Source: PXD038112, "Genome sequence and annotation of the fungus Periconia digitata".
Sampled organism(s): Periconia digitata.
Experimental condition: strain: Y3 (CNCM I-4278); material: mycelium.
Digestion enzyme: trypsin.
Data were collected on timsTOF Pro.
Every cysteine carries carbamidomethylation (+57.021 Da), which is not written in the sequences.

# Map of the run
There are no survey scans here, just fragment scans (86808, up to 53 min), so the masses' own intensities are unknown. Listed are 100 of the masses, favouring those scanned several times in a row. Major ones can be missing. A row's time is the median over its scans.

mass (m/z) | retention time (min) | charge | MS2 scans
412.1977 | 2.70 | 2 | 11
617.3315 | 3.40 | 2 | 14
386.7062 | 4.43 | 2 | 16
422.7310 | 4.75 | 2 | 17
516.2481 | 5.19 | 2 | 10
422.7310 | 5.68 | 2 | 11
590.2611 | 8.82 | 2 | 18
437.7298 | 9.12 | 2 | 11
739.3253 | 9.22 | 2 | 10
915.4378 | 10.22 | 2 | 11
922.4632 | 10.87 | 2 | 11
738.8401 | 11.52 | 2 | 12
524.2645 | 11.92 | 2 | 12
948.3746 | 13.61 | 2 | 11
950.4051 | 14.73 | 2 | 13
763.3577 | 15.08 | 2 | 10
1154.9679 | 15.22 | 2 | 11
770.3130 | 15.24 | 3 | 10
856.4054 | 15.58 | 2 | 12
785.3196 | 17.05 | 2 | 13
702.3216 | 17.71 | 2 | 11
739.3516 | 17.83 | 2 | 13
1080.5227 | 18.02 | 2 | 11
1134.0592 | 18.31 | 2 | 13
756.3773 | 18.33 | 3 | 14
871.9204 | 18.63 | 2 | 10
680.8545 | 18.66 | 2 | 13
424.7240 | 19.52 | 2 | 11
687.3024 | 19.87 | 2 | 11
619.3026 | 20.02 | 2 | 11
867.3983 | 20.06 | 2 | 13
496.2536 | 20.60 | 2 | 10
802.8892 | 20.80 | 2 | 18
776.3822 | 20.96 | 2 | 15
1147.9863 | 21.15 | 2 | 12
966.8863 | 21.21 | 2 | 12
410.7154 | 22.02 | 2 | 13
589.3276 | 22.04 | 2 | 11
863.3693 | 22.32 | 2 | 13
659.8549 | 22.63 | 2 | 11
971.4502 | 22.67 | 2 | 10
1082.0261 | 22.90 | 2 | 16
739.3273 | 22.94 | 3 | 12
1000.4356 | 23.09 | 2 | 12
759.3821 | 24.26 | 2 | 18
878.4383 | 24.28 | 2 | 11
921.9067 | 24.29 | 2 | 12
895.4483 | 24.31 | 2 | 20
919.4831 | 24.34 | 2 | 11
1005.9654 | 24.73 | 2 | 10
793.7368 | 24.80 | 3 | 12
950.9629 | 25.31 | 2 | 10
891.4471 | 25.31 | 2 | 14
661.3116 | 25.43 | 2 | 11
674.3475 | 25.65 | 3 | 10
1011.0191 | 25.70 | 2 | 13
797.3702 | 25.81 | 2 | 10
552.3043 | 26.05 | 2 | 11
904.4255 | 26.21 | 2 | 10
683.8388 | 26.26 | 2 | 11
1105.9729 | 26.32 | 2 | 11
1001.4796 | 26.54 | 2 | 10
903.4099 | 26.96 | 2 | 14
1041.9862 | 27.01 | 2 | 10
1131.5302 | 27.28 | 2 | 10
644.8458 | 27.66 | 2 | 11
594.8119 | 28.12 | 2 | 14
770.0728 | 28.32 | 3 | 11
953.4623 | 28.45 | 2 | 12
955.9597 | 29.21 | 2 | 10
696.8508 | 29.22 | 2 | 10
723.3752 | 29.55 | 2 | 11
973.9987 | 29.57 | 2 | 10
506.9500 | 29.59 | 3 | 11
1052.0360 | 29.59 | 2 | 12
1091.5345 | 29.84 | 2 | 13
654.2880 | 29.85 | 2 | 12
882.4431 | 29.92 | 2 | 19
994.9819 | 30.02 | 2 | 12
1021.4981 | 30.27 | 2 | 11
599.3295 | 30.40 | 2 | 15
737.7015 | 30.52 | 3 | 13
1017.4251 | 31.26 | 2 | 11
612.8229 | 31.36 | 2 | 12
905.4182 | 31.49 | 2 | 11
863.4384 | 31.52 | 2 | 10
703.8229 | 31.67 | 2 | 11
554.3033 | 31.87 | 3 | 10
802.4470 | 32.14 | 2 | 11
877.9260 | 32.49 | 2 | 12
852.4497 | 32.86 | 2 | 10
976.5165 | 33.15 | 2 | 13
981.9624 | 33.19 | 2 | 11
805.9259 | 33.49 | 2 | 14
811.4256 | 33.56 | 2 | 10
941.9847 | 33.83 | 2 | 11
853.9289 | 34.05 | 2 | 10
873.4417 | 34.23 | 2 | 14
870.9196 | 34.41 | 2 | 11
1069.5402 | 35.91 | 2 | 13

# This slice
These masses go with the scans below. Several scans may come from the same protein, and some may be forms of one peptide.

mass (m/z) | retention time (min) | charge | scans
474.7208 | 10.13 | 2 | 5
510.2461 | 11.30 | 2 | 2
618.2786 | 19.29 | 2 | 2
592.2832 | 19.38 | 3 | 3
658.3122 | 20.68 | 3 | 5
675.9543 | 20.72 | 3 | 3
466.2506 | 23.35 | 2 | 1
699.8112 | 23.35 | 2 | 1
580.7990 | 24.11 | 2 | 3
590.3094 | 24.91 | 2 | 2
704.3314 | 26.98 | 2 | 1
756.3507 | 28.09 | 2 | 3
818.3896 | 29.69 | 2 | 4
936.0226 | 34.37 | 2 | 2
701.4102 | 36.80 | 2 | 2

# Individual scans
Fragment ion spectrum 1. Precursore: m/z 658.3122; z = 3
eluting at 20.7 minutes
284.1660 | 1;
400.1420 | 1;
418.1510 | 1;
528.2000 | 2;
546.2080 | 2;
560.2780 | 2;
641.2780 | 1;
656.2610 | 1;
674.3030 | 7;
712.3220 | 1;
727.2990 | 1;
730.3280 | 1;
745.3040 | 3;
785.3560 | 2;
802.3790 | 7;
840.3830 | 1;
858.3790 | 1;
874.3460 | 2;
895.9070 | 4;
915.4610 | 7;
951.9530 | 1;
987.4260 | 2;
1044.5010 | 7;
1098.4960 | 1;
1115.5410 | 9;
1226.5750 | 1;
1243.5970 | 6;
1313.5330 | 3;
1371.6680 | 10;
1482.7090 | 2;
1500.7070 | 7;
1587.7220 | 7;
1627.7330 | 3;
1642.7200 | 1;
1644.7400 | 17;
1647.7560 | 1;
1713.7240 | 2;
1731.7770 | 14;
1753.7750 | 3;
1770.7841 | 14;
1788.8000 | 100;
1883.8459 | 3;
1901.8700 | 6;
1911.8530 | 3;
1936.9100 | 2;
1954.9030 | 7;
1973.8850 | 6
First choice: AIGSGSEGAQAELQNEFHK (almost certain)
Peak labels: 284.17 [y2], 560.28 [y4], 641.28 [b8-H2O], 712.32 [b9-H2O], 730.33 [b9], 785.36 [y6-NH3], 802.38 [y6], 840.38 [b10-H2O], 858.38 [b10], 915.46 [y7], 1044.50 [y8], 1115.54 [y9], 1226.58 [y10-NH3], 1243.60 [y10], 1371.67 [y12], 1500.71 [y13], 1587.72 [y14], 1627.73 [y15-NH3], 1644.74 [y15], 1731.78 [y16], 1770.78 [y17-H2O], 1788.80 [y17], 1901.87 [y18]

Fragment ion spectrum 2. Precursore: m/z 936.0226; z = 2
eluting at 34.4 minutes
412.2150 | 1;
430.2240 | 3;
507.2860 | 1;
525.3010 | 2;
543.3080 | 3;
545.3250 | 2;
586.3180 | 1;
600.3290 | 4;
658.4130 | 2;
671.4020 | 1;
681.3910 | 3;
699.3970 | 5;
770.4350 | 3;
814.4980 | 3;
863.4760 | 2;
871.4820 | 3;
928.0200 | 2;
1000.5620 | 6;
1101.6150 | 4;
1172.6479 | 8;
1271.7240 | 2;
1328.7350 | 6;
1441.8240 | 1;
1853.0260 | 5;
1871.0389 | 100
First choice: LGSTAIGVATGEGVILGVEK (highly likely)
Peak labels: 412.22 [b5-H2O], 430.22 [b5], 525.30 [b6-H2O], 543.31 [b6], 545.33 [y5], 600.33 [b7], 658.41 [y6], 671.40 [a8], 681.39 [b8-H2O], 699.40 [b8], 770.44 [b9], 814.50 [y8], 871.48 [b10], 1000.56 [y10], 1101.62 [y11], 1172.65 [y12], 1271.72 [y13], 1328.74 [y14], 1441.82 [y15], 1871.04 [parent]

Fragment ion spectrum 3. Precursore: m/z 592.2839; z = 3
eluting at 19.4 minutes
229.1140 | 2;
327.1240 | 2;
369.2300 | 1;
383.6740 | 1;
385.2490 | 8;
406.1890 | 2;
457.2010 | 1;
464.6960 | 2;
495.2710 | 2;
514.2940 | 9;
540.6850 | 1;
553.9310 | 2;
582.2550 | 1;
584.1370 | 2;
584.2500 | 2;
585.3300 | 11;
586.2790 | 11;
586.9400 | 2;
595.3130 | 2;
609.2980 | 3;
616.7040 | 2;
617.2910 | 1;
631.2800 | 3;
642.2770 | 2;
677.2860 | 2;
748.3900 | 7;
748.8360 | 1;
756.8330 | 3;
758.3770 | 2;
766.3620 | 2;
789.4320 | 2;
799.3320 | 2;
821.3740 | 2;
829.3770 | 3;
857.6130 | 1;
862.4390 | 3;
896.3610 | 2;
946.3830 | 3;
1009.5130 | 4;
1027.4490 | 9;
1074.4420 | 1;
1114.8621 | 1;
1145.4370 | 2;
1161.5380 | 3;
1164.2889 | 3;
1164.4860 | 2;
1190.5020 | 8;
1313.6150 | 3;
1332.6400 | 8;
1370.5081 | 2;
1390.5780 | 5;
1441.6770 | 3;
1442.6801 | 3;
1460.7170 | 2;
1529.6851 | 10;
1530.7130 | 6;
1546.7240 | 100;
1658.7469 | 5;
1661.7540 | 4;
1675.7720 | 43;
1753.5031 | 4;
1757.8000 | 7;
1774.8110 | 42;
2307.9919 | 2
First choice: VESQNHAFNYAEPLR (almost certain)
Peak labels: 229.11 [b2], 383.67 [b7(2+)], 385.25 [y3], 457.20 [b8(2+)], 514.29 [y4], 585.33 [y5], 586.28 [parent-H2O(3+)], 609.30 [y10(2+)], 631.28 [b11(2+)], 677.29 [b6-H2O], 748.39 [y6], 766.36 [b7], 829.38 [y14-H2O(2+)], 862.44 [y7], 1009.51 [y8], 1027.45 [b9], 1190.50 [b10], 1313.62 [y11-H2O], 1390.58 [b12], 1441.68 [y12-H2O], 1442.68 [y12-NH3], 1529.69 [y13-NH3], 1546.72 [y13], 1658.75 [y14-NH3], 1675.77 [y14]

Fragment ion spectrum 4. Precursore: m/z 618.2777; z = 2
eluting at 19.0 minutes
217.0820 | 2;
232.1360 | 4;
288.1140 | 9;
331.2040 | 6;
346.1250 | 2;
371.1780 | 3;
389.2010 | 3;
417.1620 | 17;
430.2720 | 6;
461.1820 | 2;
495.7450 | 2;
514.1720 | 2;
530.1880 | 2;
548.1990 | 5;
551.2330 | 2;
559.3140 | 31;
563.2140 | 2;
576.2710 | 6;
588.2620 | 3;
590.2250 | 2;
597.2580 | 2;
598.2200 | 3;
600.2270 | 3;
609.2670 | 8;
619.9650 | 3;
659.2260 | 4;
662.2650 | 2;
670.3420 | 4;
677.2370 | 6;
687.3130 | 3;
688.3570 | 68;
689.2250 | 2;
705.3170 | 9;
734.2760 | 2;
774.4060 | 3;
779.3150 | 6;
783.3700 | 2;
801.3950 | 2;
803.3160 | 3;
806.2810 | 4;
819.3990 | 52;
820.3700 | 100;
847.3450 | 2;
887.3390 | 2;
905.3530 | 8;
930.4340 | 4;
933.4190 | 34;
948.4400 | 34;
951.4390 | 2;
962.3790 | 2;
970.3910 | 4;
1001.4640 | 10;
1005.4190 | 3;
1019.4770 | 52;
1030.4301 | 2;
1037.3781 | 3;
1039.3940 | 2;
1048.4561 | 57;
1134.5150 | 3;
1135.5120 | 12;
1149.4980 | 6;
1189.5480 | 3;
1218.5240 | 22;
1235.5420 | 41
First choice: TDAEMEEVVGR (almost certain)
Peak labels: 217.08 [b2], 232.14 [y2], 288.11 [b3], 331.20 [y3], 417.16 [b4], 430.27 [y4], 530.19 [b5-H2O], 548.20 [b5], 559.31 [y5], 609.27 [parent-H2O(2+)], 659.23 [b6-H2O], 670.34 [y6-H2O], 677.24 [b6], 688.36 [y6], 801.40 [y7-H2O], 806.28 [b7], 819.40 [y7], 887.34 [b8-H2O], 905.35 [b8], 930.43 [y8-H2O], 948.44 [y8], 1001.46 [y9-H2O], 1019.48 [y9], 1134.52 [y10], 1235.54 [parent]

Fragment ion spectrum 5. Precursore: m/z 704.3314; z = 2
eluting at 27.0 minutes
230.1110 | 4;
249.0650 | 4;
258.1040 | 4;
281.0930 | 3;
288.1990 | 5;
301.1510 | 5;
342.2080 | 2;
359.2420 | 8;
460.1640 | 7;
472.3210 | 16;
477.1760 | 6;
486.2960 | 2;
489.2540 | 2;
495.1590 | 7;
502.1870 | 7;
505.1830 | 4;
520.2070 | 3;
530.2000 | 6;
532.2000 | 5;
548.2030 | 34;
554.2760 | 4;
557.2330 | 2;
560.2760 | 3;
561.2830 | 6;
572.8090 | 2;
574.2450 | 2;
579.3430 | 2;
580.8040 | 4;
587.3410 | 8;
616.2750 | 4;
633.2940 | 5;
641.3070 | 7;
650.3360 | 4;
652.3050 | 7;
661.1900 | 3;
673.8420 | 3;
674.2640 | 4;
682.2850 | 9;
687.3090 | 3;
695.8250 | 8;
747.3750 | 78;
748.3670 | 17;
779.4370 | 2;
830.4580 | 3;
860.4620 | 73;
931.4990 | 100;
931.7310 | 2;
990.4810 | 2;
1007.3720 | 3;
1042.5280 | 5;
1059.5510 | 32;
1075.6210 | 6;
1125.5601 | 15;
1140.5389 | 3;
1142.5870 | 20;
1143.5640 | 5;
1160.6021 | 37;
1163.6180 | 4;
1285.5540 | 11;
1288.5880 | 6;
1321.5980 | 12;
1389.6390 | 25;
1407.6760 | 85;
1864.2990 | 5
First choice: SCTQAICDLALR (almost certain)
Peak labels: 230.11 [internal-TQ], 288.20 [y2], 301.15 [internal-TQA], 342.21 [y3-NH3], 359.24 [y3], 472.32 [y4], 477.18 [b4], 530.20 [b5-H2O], 548.20 [b5], 580.80 [y10(2+)], 587.34 [y5], 652.31 [y11-NH3(2+)], 695.83 [parent-NH3(2+)], 747.38 [y6], 860.46 [y7], 931.50 [y8], 1042.53 [y9-NH3], 1059.55 [y9], 1142.59 [y10-H2O], 1143.56 [y10-NH3], 1160.60 [y10]

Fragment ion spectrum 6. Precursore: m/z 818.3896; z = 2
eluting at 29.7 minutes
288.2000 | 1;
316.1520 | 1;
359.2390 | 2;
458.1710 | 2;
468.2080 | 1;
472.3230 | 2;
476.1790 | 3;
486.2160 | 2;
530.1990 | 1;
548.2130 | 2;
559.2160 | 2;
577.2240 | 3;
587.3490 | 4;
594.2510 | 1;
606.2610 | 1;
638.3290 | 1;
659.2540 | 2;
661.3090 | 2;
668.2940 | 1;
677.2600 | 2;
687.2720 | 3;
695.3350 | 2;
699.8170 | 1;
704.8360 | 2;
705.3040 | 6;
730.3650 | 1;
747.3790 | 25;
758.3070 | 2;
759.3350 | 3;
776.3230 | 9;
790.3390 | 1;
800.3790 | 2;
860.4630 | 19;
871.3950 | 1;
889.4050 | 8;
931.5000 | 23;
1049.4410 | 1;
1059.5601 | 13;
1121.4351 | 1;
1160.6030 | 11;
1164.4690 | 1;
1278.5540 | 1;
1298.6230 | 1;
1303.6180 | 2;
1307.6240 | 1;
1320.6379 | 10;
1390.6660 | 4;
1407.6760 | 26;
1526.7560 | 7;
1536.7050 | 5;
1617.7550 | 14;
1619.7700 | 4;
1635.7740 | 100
Compared with scan 5, the neutral mass is about 228.12 Da heavier. Recurring here: scan 5's y3, y4, y5, y6, y7, y8, y9 and y10. Shifted by that mass: scan 5's b5 to 776.32 (b7 here).
First choice: VESCTQAICDLALR (almost certain)
Peak labels: 288.20 [y2], 316.15 [b3], 359.24 [y3], 458.17 [b4-H2O], 472.32 [y4], 476.18 [b4], 559.22 [b5-H2O], 577.22 [b5], 587.35 [y5], 687.27 [b6-H2O], 695.34 [y12-H2O(2+)], 747.38 [y6], 758.31 [b7-H2O], 776.32 [b7], 860.46 [y7], 871.40 [b8-H2O], 889.41 [b8], 931.50 [y8], 1049.44 [b9], 1059.56 [y9], 1160.60 [y10], 1164.47 [b10], 1303.62 [y11-NH3], 1320.64 [y11], 1407.68 [y12], 1536.71 [y13], 1635.77 [parent]

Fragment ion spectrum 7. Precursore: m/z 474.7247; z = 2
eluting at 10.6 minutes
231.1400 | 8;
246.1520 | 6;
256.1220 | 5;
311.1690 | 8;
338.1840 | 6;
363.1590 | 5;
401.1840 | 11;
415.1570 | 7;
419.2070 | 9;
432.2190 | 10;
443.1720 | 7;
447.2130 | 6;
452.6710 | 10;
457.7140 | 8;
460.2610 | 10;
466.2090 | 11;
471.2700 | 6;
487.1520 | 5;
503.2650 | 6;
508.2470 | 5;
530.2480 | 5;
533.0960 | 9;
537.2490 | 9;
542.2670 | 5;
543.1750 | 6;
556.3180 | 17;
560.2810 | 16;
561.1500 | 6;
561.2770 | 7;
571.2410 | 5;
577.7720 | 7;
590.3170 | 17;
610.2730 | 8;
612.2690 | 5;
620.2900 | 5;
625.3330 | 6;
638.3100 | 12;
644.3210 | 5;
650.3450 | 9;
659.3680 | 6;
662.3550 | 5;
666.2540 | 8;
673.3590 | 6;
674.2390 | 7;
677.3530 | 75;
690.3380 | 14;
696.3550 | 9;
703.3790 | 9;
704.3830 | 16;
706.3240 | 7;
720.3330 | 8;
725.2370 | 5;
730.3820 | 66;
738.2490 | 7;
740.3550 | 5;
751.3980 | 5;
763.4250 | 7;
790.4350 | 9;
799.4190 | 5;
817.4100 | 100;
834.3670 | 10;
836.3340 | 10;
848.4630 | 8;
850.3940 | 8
First choice: MSGLQADAR (almost certain)
Peak labels: 246.15 [y2], 432.22 [y4], 542.27 [y5-H2O], 560.28 [y5], 673.36 [y6], 730.38 [y7], 817.41 [y8]

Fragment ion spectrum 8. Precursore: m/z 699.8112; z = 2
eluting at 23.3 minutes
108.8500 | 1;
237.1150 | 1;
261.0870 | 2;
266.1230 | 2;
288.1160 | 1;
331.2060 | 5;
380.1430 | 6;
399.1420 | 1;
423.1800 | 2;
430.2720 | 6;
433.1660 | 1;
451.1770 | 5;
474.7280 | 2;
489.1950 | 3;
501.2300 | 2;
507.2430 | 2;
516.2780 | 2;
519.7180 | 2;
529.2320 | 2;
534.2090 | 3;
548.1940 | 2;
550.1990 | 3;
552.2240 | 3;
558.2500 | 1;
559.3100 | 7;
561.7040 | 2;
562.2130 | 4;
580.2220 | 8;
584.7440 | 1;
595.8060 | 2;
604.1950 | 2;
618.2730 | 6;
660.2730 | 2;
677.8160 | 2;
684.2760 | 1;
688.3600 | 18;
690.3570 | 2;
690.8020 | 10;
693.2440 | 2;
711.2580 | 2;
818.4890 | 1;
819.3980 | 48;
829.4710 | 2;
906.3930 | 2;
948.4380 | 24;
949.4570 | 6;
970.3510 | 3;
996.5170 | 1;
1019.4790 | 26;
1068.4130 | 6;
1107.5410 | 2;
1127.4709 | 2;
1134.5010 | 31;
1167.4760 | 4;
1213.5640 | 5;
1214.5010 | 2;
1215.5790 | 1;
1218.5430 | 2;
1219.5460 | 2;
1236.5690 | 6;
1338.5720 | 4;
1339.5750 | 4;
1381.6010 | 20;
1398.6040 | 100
Against scan 4, the neutral mass is about 163.07 Da heavier. The peaks in common include that scan's y3, y4, y5, y6, y7, y8, y9 and y10. Moved by the same mass: that scan's b2 to 380.14 (b3 here), b3 to 451.18 (b4 here), b4 to 580.22 (b5 here), b5 to 711.26 (b6 here), b8 to 1068.41 (b9 here).
First choice: YTDAEMEEVVGR (almost certain)
Peak labels: 261.09 [internal-EM], 288.12 [internal-TDA], 331.21 [y3], 380.14 [b3], 430.27 [y4], 433.17 [b4-H2O], 451.18 [b4], 474.73 [y8(2+)], 489.20 [internal-MEEV], 501.23 [y9-H2O(2+)], 552.22 [a5], 559.31 [y5], 562.21 [b5-H2O], 580.22 [b5], 618.27 [y11(2+)], 688.36 [y6], 690.80 [parent-H2O(2+)], 693.24 [b6-H2O], 711.26 [b6], 819.40 [y7], 948.44 [y8], 1019.48 [y9], 1068.41 [b9], 1134.50 [y10], 1167.48 [b10], 1398.60 [parent]

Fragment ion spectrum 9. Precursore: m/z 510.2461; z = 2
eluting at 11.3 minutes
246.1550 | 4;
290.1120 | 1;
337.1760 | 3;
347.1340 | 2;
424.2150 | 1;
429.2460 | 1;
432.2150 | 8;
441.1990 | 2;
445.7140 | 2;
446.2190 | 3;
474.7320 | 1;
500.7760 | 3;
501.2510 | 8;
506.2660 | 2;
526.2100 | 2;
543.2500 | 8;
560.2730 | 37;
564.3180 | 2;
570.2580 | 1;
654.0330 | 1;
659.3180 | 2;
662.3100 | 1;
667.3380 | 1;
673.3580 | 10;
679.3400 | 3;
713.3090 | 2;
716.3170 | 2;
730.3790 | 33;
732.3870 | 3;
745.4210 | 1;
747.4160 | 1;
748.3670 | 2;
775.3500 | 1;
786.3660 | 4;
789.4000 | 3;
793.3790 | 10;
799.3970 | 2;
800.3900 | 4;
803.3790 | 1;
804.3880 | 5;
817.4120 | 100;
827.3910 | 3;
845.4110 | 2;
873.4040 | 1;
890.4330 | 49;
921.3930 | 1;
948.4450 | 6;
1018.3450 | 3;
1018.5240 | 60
Compared with scan 7, this peptide measures about 71.04 Da heavier. The peaks in common include scan 7's y2, y4, y5, y6, y7 and y8.
First choice: AMSGLQADAR (almost certain)
Peak labels: 246.16 [y2], 290.11 [b3], 337.18 [y6(2+)], 347.13 [b4], 432.22 [y4], 474.73 [y9(2+)], 501.25 [parent-H2O(2+)], 543.25 [y5-NH3], 560.27 [y5], 570.26 [b6-H2O], 659.32 [b7], 673.36 [y6], 730.38 [y7], 799.40 [y8-H2O], 800.39 [y8-NH3], 817.41 [y8], 948.45 [y9]

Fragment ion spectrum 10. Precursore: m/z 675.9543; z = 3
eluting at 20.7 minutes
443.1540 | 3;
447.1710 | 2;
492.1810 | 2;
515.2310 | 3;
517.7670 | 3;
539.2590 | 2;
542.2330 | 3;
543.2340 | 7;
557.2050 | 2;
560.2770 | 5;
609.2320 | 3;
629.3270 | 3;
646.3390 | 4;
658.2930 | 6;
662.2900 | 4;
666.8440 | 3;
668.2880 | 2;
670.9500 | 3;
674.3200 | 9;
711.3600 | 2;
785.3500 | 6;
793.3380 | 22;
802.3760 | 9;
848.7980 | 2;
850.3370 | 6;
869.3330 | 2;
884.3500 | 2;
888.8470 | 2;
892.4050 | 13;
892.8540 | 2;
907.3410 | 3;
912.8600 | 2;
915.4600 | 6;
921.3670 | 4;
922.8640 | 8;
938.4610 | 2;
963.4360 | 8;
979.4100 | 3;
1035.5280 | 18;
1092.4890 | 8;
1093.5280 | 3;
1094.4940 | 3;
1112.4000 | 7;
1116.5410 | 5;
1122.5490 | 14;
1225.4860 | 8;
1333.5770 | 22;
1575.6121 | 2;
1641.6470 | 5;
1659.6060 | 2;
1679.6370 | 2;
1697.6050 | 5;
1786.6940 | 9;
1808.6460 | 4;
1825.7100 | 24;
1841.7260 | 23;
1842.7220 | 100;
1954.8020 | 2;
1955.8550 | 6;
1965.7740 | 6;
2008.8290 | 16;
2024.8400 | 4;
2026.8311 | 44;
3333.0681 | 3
First choice: AIGSGSEGAQAELQNEFHK plus an iron(III) ion in place of three protons (+52.911 Da), site not determined (about even)
Peak labels: 560.28 [y4], 674.32 [y5], 785.35 [y6-NH3], 802.38 [y6], 884.35 [y16-NH3(2+)], 892.85 [y16(2+)], 912.86 [y17-NH3(2+)], 915.46 [y7], 921.37 [y17(2+)], 1679.64 [y15-H2O], 1841.73 [y17], 1954.80 [y18]

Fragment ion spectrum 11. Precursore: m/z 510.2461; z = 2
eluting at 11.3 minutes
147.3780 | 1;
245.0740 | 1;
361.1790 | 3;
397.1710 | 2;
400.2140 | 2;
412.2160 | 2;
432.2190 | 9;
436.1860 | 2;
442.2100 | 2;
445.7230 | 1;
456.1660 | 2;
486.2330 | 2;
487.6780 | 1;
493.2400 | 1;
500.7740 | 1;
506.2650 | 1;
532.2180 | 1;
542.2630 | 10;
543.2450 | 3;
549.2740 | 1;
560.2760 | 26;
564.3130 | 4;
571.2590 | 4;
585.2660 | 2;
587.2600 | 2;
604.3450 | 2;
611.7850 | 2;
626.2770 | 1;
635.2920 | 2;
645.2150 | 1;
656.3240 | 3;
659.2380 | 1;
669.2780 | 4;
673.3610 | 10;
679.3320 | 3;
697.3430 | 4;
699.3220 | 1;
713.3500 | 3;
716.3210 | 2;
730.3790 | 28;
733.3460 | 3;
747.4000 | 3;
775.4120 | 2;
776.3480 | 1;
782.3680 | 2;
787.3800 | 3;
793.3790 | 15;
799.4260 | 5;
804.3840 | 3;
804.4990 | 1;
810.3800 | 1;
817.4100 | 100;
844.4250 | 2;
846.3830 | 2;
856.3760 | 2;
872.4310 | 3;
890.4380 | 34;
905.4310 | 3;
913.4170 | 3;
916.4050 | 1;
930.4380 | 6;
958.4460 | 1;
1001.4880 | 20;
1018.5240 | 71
The same precursor as scan 9 and at about the same time. Shared peaks include that scan's y4, y5, y6, y7 and y8.
First choice: AMSGLQADAR (almost certain)
Peak labels: 361.18 [y3], 432.22 [y4], 442.21 [b5-H2O], 542.26 [y5-H2O], 543.25 [y5-NH3], 560.28 [y5], 571.26 [b6-NH3], 656.32 [y6-NH3], 673.36 [y6], 713.35 [y7-NH3], 730.38 [y7], 817.41 [y8], 930.44 [y9-H2O]

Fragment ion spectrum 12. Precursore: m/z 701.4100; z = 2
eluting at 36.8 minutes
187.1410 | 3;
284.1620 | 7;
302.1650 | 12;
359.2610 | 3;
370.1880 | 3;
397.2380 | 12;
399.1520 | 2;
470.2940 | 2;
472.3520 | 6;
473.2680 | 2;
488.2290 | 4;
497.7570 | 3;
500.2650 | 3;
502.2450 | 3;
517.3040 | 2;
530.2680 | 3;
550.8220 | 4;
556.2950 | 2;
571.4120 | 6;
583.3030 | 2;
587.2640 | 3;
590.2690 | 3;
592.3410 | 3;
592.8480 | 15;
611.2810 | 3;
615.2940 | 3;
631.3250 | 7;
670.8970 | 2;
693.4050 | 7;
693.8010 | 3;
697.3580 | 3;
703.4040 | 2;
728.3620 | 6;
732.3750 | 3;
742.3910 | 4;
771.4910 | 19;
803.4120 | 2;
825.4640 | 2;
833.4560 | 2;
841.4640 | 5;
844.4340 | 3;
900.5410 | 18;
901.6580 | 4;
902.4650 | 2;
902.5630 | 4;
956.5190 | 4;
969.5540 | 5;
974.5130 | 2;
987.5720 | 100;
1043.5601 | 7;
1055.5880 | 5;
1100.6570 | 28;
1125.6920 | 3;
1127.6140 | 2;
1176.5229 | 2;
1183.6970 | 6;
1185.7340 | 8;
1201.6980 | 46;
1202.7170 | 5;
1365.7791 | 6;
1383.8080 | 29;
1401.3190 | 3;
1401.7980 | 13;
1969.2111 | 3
First choice: SLTLSEAEVLVLK (almost certain)
Peak labels: 284.16 [b3-H2O], 302.17 [b3], 359.26 [y3], 397.24 [b4-H2O], 472.35 [y4], 550.82 [y10(2+)], 571.41 [y5], 592.34 [y11-H2O(2+)], 592.85 [y11-NH3(2+)], 631.33 [b6], 771.49 [y7], 900.54 [y8], 969.55 [y9-H2O], 987.57 [y9], 1043.56 [b10], 1100.66 [y10], 1183.70 [y11-H2O], 1201.70 [y11]

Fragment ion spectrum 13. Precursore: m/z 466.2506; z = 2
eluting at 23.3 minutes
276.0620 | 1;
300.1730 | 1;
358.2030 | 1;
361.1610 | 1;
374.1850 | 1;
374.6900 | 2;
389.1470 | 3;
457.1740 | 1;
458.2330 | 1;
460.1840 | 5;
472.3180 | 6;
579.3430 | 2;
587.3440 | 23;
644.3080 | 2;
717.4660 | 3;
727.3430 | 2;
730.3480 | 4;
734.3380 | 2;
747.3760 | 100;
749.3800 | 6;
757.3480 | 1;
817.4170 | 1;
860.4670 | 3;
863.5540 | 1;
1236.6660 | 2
Compared with scan 5, this peptide measures about 476.16 Da lighter. Recurring here: scan 5's y4, y5, y6 and y7.
First choice: AICDLALR (almost certain)
Peak labels: 276.06 [internal-CD], 374.19 [y6(2+)], 389.15 [internal-ICD], 460.18 [b4], 472.32 [y4], 587.34 [y5], 644.31 [b6], 730.35 [y6-NH3], 747.38 [y6], 860.47 [y7]

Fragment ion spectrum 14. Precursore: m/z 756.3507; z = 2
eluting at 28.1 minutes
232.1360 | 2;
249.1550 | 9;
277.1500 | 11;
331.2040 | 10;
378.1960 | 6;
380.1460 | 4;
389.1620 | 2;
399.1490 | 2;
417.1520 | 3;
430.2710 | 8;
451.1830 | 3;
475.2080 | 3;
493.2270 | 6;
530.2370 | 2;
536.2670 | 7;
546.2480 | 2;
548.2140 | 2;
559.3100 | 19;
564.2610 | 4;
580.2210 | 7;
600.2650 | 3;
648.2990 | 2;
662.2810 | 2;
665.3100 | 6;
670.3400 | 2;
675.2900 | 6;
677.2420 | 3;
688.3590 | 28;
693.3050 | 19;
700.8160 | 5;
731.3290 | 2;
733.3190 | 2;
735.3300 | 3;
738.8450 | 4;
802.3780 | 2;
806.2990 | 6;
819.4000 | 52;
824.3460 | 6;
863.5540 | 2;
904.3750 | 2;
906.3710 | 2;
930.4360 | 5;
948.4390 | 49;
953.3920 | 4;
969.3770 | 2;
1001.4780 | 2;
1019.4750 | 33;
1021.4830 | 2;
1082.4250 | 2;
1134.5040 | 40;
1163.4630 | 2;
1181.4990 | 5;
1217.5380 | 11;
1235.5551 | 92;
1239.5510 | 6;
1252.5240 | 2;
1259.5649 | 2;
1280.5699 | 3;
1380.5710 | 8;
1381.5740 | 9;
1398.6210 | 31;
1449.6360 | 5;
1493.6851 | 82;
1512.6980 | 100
Against scan 8, this peptide measures about 113.08 Da heavier. Shared peaks include that scan's y3, y4, y5, y6, y7, y8, y9 and y10. Moved by the same mass: scan 8's b3 to 493.23 (b4 here), b4 to 564.26 (b5 here), b5 to 693.31 (b6 here), b6 to 824.35 (b7 here), b9 to 1181.50 (b10 here).
First choice: IYTDAEMEEVVGR (almost certain)
Peak labels: 232.14 [y2], 249.16 [a2], 277.15 [b2], 331.20 [y3], 378.20 [b3], 380.15 [internal-YTD], 430.27 [y4], 451.18 [internal-YTDA], 475.21 [b4-H2O], 493.23 [b4], 536.27 [a5], 546.25 [b5-H2O], 559.31 [y5], 564.26 [b5], 665.31 [a6], 670.34 [y6-H2O], 675.29 [b6-H2O], 688.36 [y6], 693.31 [b6], 802.38 [y7-NH3], 819.40 [y7], 824.35 [b7], 930.44 [y8-H2O], 948.44 [y8], 953.39 [b8], 1001.48 [y9-H2O], 1019.48 [y9], 1082.43 [b9], 1134.50 [y10], 1163.46 [b10-H2O], 1181.50 [b10], 1217.54 [y11-H2O], 1235.56 [y11], 1280.57 [b11], 1381.57 [y12-NH3], 1398.62 [y12]

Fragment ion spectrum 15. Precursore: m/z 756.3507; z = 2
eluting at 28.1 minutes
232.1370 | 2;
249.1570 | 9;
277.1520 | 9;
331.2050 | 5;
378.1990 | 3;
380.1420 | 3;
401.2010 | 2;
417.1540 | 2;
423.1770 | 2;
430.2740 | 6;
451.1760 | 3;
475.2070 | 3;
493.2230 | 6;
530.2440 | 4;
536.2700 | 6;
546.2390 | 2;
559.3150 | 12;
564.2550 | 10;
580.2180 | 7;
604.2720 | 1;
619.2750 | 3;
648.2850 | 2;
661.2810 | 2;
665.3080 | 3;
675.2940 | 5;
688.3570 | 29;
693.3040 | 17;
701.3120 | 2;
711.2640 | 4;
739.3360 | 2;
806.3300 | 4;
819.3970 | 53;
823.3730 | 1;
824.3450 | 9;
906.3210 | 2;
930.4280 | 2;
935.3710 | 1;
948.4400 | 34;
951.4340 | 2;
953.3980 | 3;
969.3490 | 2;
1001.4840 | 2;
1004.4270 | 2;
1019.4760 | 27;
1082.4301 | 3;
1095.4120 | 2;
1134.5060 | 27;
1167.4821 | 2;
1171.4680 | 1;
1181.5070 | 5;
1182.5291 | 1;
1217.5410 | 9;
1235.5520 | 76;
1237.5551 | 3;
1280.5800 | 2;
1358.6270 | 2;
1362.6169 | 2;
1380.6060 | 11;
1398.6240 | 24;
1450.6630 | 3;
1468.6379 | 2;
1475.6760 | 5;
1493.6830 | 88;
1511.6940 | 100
Same precursor as scan 14 and at about the same time. Shared peaks include that scan's y5, y6, y7, y8, y9, y10, y11 and y12.
First choice: IYTDAEMEEVVGR (almost certain)
Peak labels: 232.14 [y2], 249.16 [a2], 277.15 [b2], 331.21 [y3], 378.20 [b3], 380.14 [internal-YTD], 401.20 [y7-H2O(2+)], 430.27 [y4], 451.18 [internal-YTDA], 475.21 [b4-H2O], 493.22 [b4], 536.27 [a5], 559.32 [y5], 564.26 [b5], 665.31 [a6], 675.29 [b6-H2O], 688.36 [y6], 693.30 [b6], 806.33 [b7-H2O], 819.40 [y7], 824.35 [b7], 930.43 [y8-H2O], 935.37 [b8-H2O], 948.44 [y8], 953.40 [b8], 1019.48 [y9], 1082.43 [b9], 1134.51 [y10], 1181.51 [b10], 1217.54 [y11-H2O], 1235.55 [y11], 1280.58 [b11], 1380.61 [y12-H2O], 1398.62 [y12], 1511.69 [parent]

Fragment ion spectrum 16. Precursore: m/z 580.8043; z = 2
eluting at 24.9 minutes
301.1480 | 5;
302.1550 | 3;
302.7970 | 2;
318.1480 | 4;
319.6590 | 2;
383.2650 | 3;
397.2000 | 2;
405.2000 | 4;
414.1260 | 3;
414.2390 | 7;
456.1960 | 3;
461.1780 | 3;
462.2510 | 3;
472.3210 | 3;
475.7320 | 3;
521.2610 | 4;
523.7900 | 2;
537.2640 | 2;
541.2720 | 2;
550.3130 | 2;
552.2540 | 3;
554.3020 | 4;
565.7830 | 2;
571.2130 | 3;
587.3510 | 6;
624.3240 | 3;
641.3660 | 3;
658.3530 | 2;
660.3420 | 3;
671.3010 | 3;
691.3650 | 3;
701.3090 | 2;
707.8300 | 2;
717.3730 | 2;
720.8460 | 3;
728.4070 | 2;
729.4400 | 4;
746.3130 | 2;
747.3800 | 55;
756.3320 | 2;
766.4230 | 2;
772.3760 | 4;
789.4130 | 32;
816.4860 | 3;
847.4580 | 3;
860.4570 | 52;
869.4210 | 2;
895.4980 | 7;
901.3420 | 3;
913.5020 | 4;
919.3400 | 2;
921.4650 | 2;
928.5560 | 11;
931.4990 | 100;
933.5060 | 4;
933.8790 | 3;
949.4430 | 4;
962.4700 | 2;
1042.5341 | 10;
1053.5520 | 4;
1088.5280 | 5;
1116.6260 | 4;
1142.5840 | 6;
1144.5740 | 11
Against scan 13, this peptide measures about 229.11 Da heavier. The peaks in common include scan 13's y4, y5, y6 and y7.
First choice: TQAICDLALR (almost certain)
Peak labels: 301.15 [b3], 414.24 [b4], 472.32 [y4], 587.35 [y5], 747.38 [y6], 860.46 [y7], 913.50 [y8-H2O], 931.50 [y8], 1042.53 [y9-NH3]

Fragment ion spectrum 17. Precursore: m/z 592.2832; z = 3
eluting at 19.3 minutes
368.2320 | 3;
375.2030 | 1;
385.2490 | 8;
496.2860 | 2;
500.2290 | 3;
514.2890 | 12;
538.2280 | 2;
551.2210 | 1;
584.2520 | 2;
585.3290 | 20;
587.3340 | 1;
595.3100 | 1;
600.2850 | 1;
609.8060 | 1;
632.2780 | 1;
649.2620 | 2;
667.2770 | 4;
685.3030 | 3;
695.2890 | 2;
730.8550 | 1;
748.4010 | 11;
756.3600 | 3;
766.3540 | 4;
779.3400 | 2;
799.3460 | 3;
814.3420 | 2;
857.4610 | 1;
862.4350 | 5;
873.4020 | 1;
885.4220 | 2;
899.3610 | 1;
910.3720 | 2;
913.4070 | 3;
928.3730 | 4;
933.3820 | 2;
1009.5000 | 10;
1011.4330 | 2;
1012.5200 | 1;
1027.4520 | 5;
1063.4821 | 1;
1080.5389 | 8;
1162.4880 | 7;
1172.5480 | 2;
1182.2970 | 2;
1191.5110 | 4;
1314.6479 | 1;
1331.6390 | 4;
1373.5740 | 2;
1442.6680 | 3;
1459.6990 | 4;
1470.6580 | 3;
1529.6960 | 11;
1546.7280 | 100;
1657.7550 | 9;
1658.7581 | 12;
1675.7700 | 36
The same precursor as scan 3 and at about the same time. Recurring here: that scan's y3, y4, y5, y6, y7, y8, y13 and y14.
First choice: VESQNHAFNYAEPLR (almost certain)
Peak labels: 368.23 [y3-NH3], 385.25 [y3], 496.29 [y4-H2O], 514.29 [y4], 585.33 [y5], 748.40 [y6], 862.44 [y7], 913.41 [b8], 1009.50 [y8], 1027.45 [b9], 1080.54 [y9], 1331.64 [y11], 1373.57 [b12-NH3], 1442.67 [y12-NH3], 1459.70 [y12], 1529.70 [y13-NH3], 1546.73 [y13], 1657.76 [y14-H2O], 1658.76 [y14-NH3], 1675.77 [y14]

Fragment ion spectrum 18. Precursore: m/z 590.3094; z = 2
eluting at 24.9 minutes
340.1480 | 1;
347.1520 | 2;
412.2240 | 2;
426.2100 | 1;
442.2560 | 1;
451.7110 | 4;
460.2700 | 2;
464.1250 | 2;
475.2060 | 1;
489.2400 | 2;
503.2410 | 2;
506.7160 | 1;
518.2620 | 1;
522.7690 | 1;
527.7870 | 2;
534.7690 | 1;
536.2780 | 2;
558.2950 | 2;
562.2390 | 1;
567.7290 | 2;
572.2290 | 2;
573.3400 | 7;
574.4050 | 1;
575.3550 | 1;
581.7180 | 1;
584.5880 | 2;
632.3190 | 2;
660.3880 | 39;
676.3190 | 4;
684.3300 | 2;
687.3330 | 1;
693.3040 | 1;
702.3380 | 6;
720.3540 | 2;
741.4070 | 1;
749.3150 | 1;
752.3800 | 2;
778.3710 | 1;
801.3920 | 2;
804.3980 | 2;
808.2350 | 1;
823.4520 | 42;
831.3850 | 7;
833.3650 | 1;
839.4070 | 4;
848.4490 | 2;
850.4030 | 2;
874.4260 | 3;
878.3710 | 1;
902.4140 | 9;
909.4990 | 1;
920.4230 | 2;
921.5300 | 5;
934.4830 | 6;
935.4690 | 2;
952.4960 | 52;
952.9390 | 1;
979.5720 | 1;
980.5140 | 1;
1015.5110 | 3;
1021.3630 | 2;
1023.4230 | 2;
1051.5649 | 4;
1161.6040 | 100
First choice: QVEYSLEAIK (almost certain)
Peak labels: 340.15 [b3-NH3], 412.22 [y7(2+)], 442.26 [y4-H2O], 460.27 [y4], 660.39 [y6], 702.34 [b6-H2O], 720.35 [b6], 823.45 [y7], 831.39 [b7-H2O], 902.41 [b8-H2O], 920.42 [b8], 934.48 [y8-H2O], 935.47 [y8-NH3], 952.50 [y8], 1015.51 [b9-H2O], 1051.56 [y9]

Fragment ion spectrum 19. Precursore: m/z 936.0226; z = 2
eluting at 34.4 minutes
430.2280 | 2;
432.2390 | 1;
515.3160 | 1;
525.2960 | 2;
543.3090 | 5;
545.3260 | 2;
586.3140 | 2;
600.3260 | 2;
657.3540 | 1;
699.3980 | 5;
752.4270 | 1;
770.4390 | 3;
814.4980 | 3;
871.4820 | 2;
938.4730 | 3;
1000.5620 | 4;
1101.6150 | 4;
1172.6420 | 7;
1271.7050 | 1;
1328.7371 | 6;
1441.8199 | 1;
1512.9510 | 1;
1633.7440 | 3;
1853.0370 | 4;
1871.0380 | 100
The same precursor as scan 2 and at about the same time. Shared peaks include that scan's y5, y8, y10, y11, y12, y13, y14 and y15.
First choice: LGSTAIGVATGEGVILGVEK (highly likely)
Peak labels: 430.23 [b5], 432.24 [y4], 515.32 [a6], 525.30 [b6-H2O], 543.31 [b6], 545.33 [y5], 600.33 [b7], 699.40 [b8], 752.43 [b9-H2O], 770.44 [b9], 814.50 [y8], 871.48 [b10], 1000.56 [y10], 1101.62 [y11], 1172.64 [y12], 1271.71 [y13], 1328.74 [y14], 1441.82 [y15], 1871.04 [parent]

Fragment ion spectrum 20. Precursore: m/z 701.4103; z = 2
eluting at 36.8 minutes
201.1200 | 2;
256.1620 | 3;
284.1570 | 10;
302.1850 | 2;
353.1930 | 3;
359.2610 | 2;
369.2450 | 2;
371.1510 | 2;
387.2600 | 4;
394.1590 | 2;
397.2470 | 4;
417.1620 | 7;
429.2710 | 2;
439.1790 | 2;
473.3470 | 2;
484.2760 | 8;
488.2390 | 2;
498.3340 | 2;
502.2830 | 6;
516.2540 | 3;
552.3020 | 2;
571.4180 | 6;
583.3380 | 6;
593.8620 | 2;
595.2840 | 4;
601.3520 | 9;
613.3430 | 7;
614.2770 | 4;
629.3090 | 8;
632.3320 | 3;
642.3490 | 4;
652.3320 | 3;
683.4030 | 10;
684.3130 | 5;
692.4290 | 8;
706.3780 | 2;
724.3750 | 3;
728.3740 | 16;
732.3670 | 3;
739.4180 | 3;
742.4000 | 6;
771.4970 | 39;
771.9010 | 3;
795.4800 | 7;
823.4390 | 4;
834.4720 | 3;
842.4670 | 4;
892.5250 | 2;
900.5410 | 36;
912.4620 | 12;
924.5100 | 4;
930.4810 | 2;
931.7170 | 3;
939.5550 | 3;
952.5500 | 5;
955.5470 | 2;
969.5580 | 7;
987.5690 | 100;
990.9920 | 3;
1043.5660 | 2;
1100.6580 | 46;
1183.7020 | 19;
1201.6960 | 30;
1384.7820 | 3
The same precursor as scan 12 and at about the same time. Recurring here: scan 12's b10, y3, y5, y7, y8, y9, y10 and y11.
First choice: SLTLSEAEVLVLK (almost certain)
Peak labels: 201.12 [b2], 284.16 [b3-H2O], 359.26 [y3], 397.25 [b4-H2O], 417.16 [internal-SEAE], 484.28 [b5-H2O], 502.28 [b5], 571.42 [y5], 601.35 [y11(2+)], 771.50 [y7], 900.54 [y8], 912.46 [b9-H2O], 930.48 [b9], 969.56 [y9-H2O], 987.57 [y9], 1043.57 [b10], 1100.66 [y10], 1183.70 [y11-H2O], 1201.70 [y11]

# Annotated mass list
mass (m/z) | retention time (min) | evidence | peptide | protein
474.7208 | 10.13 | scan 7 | MSGLQADAR | Proteasome subunit alpha type (A0A9W4U7Z7)
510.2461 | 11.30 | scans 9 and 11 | AMSGLQADAR | Proteasome subunit alpha type (A0A9W4U7Z7)
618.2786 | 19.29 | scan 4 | TDAEMEEVVGR | Proteasome subunit alpha type (A0A9W4U7Z7)
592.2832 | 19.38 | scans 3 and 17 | VESQNHAFNYAEPLR | Proteasome subunit alpha type (A0A9W4U7Z7)
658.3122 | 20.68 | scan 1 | AIGSGSEGAQAELQNEFHK | Proteasome subunit alpha type (A0A9W4U7Z7)
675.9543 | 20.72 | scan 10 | AIGSGSEGAQAELQNEFHK and an iron(III) ion in place of three protons (+52.911 Da), position not fixed by the fragments (only a guess) | Proteasome subunit alpha type (A0A9W4U7Z7), if the peptide is right
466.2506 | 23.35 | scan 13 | AICDLALR | Proteasome subunit alpha type (A0A9W4U7Z7)
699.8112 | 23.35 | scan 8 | YTDAEMEEVVGR | Proteasome subunit alpha type (A0A9W4U7Z7)
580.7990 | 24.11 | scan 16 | TQAICDLALR | Proteasome subunit alpha type (A0A9W4U7Z7)
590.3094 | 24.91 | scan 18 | QVEYSLEAIK | Proteasome subunit alpha type (A0A9W4U7Z7)
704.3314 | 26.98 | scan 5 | SCTQAICDLALR | Proteasome subunit alpha type (A0A9W4U7Z7)
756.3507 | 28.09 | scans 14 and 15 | IYTDAEMEEVVGR | Proteasome subunit alpha type (A0A9W4U7Z7)
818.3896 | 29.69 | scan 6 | VESCTQAICDLALR | Proteasome subunit alpha type (A0A9W4U7Z7)
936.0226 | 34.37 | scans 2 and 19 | LGSTAIGVATGEGVILGVEK | Proteasome subunit alpha type (A0A9W4U7Z7)
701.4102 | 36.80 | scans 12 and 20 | SLTLSEAEVLVLK | Proteasome subunit alpha type (A0A9W4U7Z7)

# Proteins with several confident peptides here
- Scans 1, 2, 3, 4, 5, 6, 7, 8, 9, 11, 12, 13, 14, 15, 16, 17, 18, 19 and 20: 14 peptides of Proteasome subunit alpha type (PDIGIT_LOCUS4193, A0A9W4U7Z7). These scans cover residues 23-52, 77-86, 94-122, 170-201 and 229-241 of its 245 residues. Scan 10 may belong here too.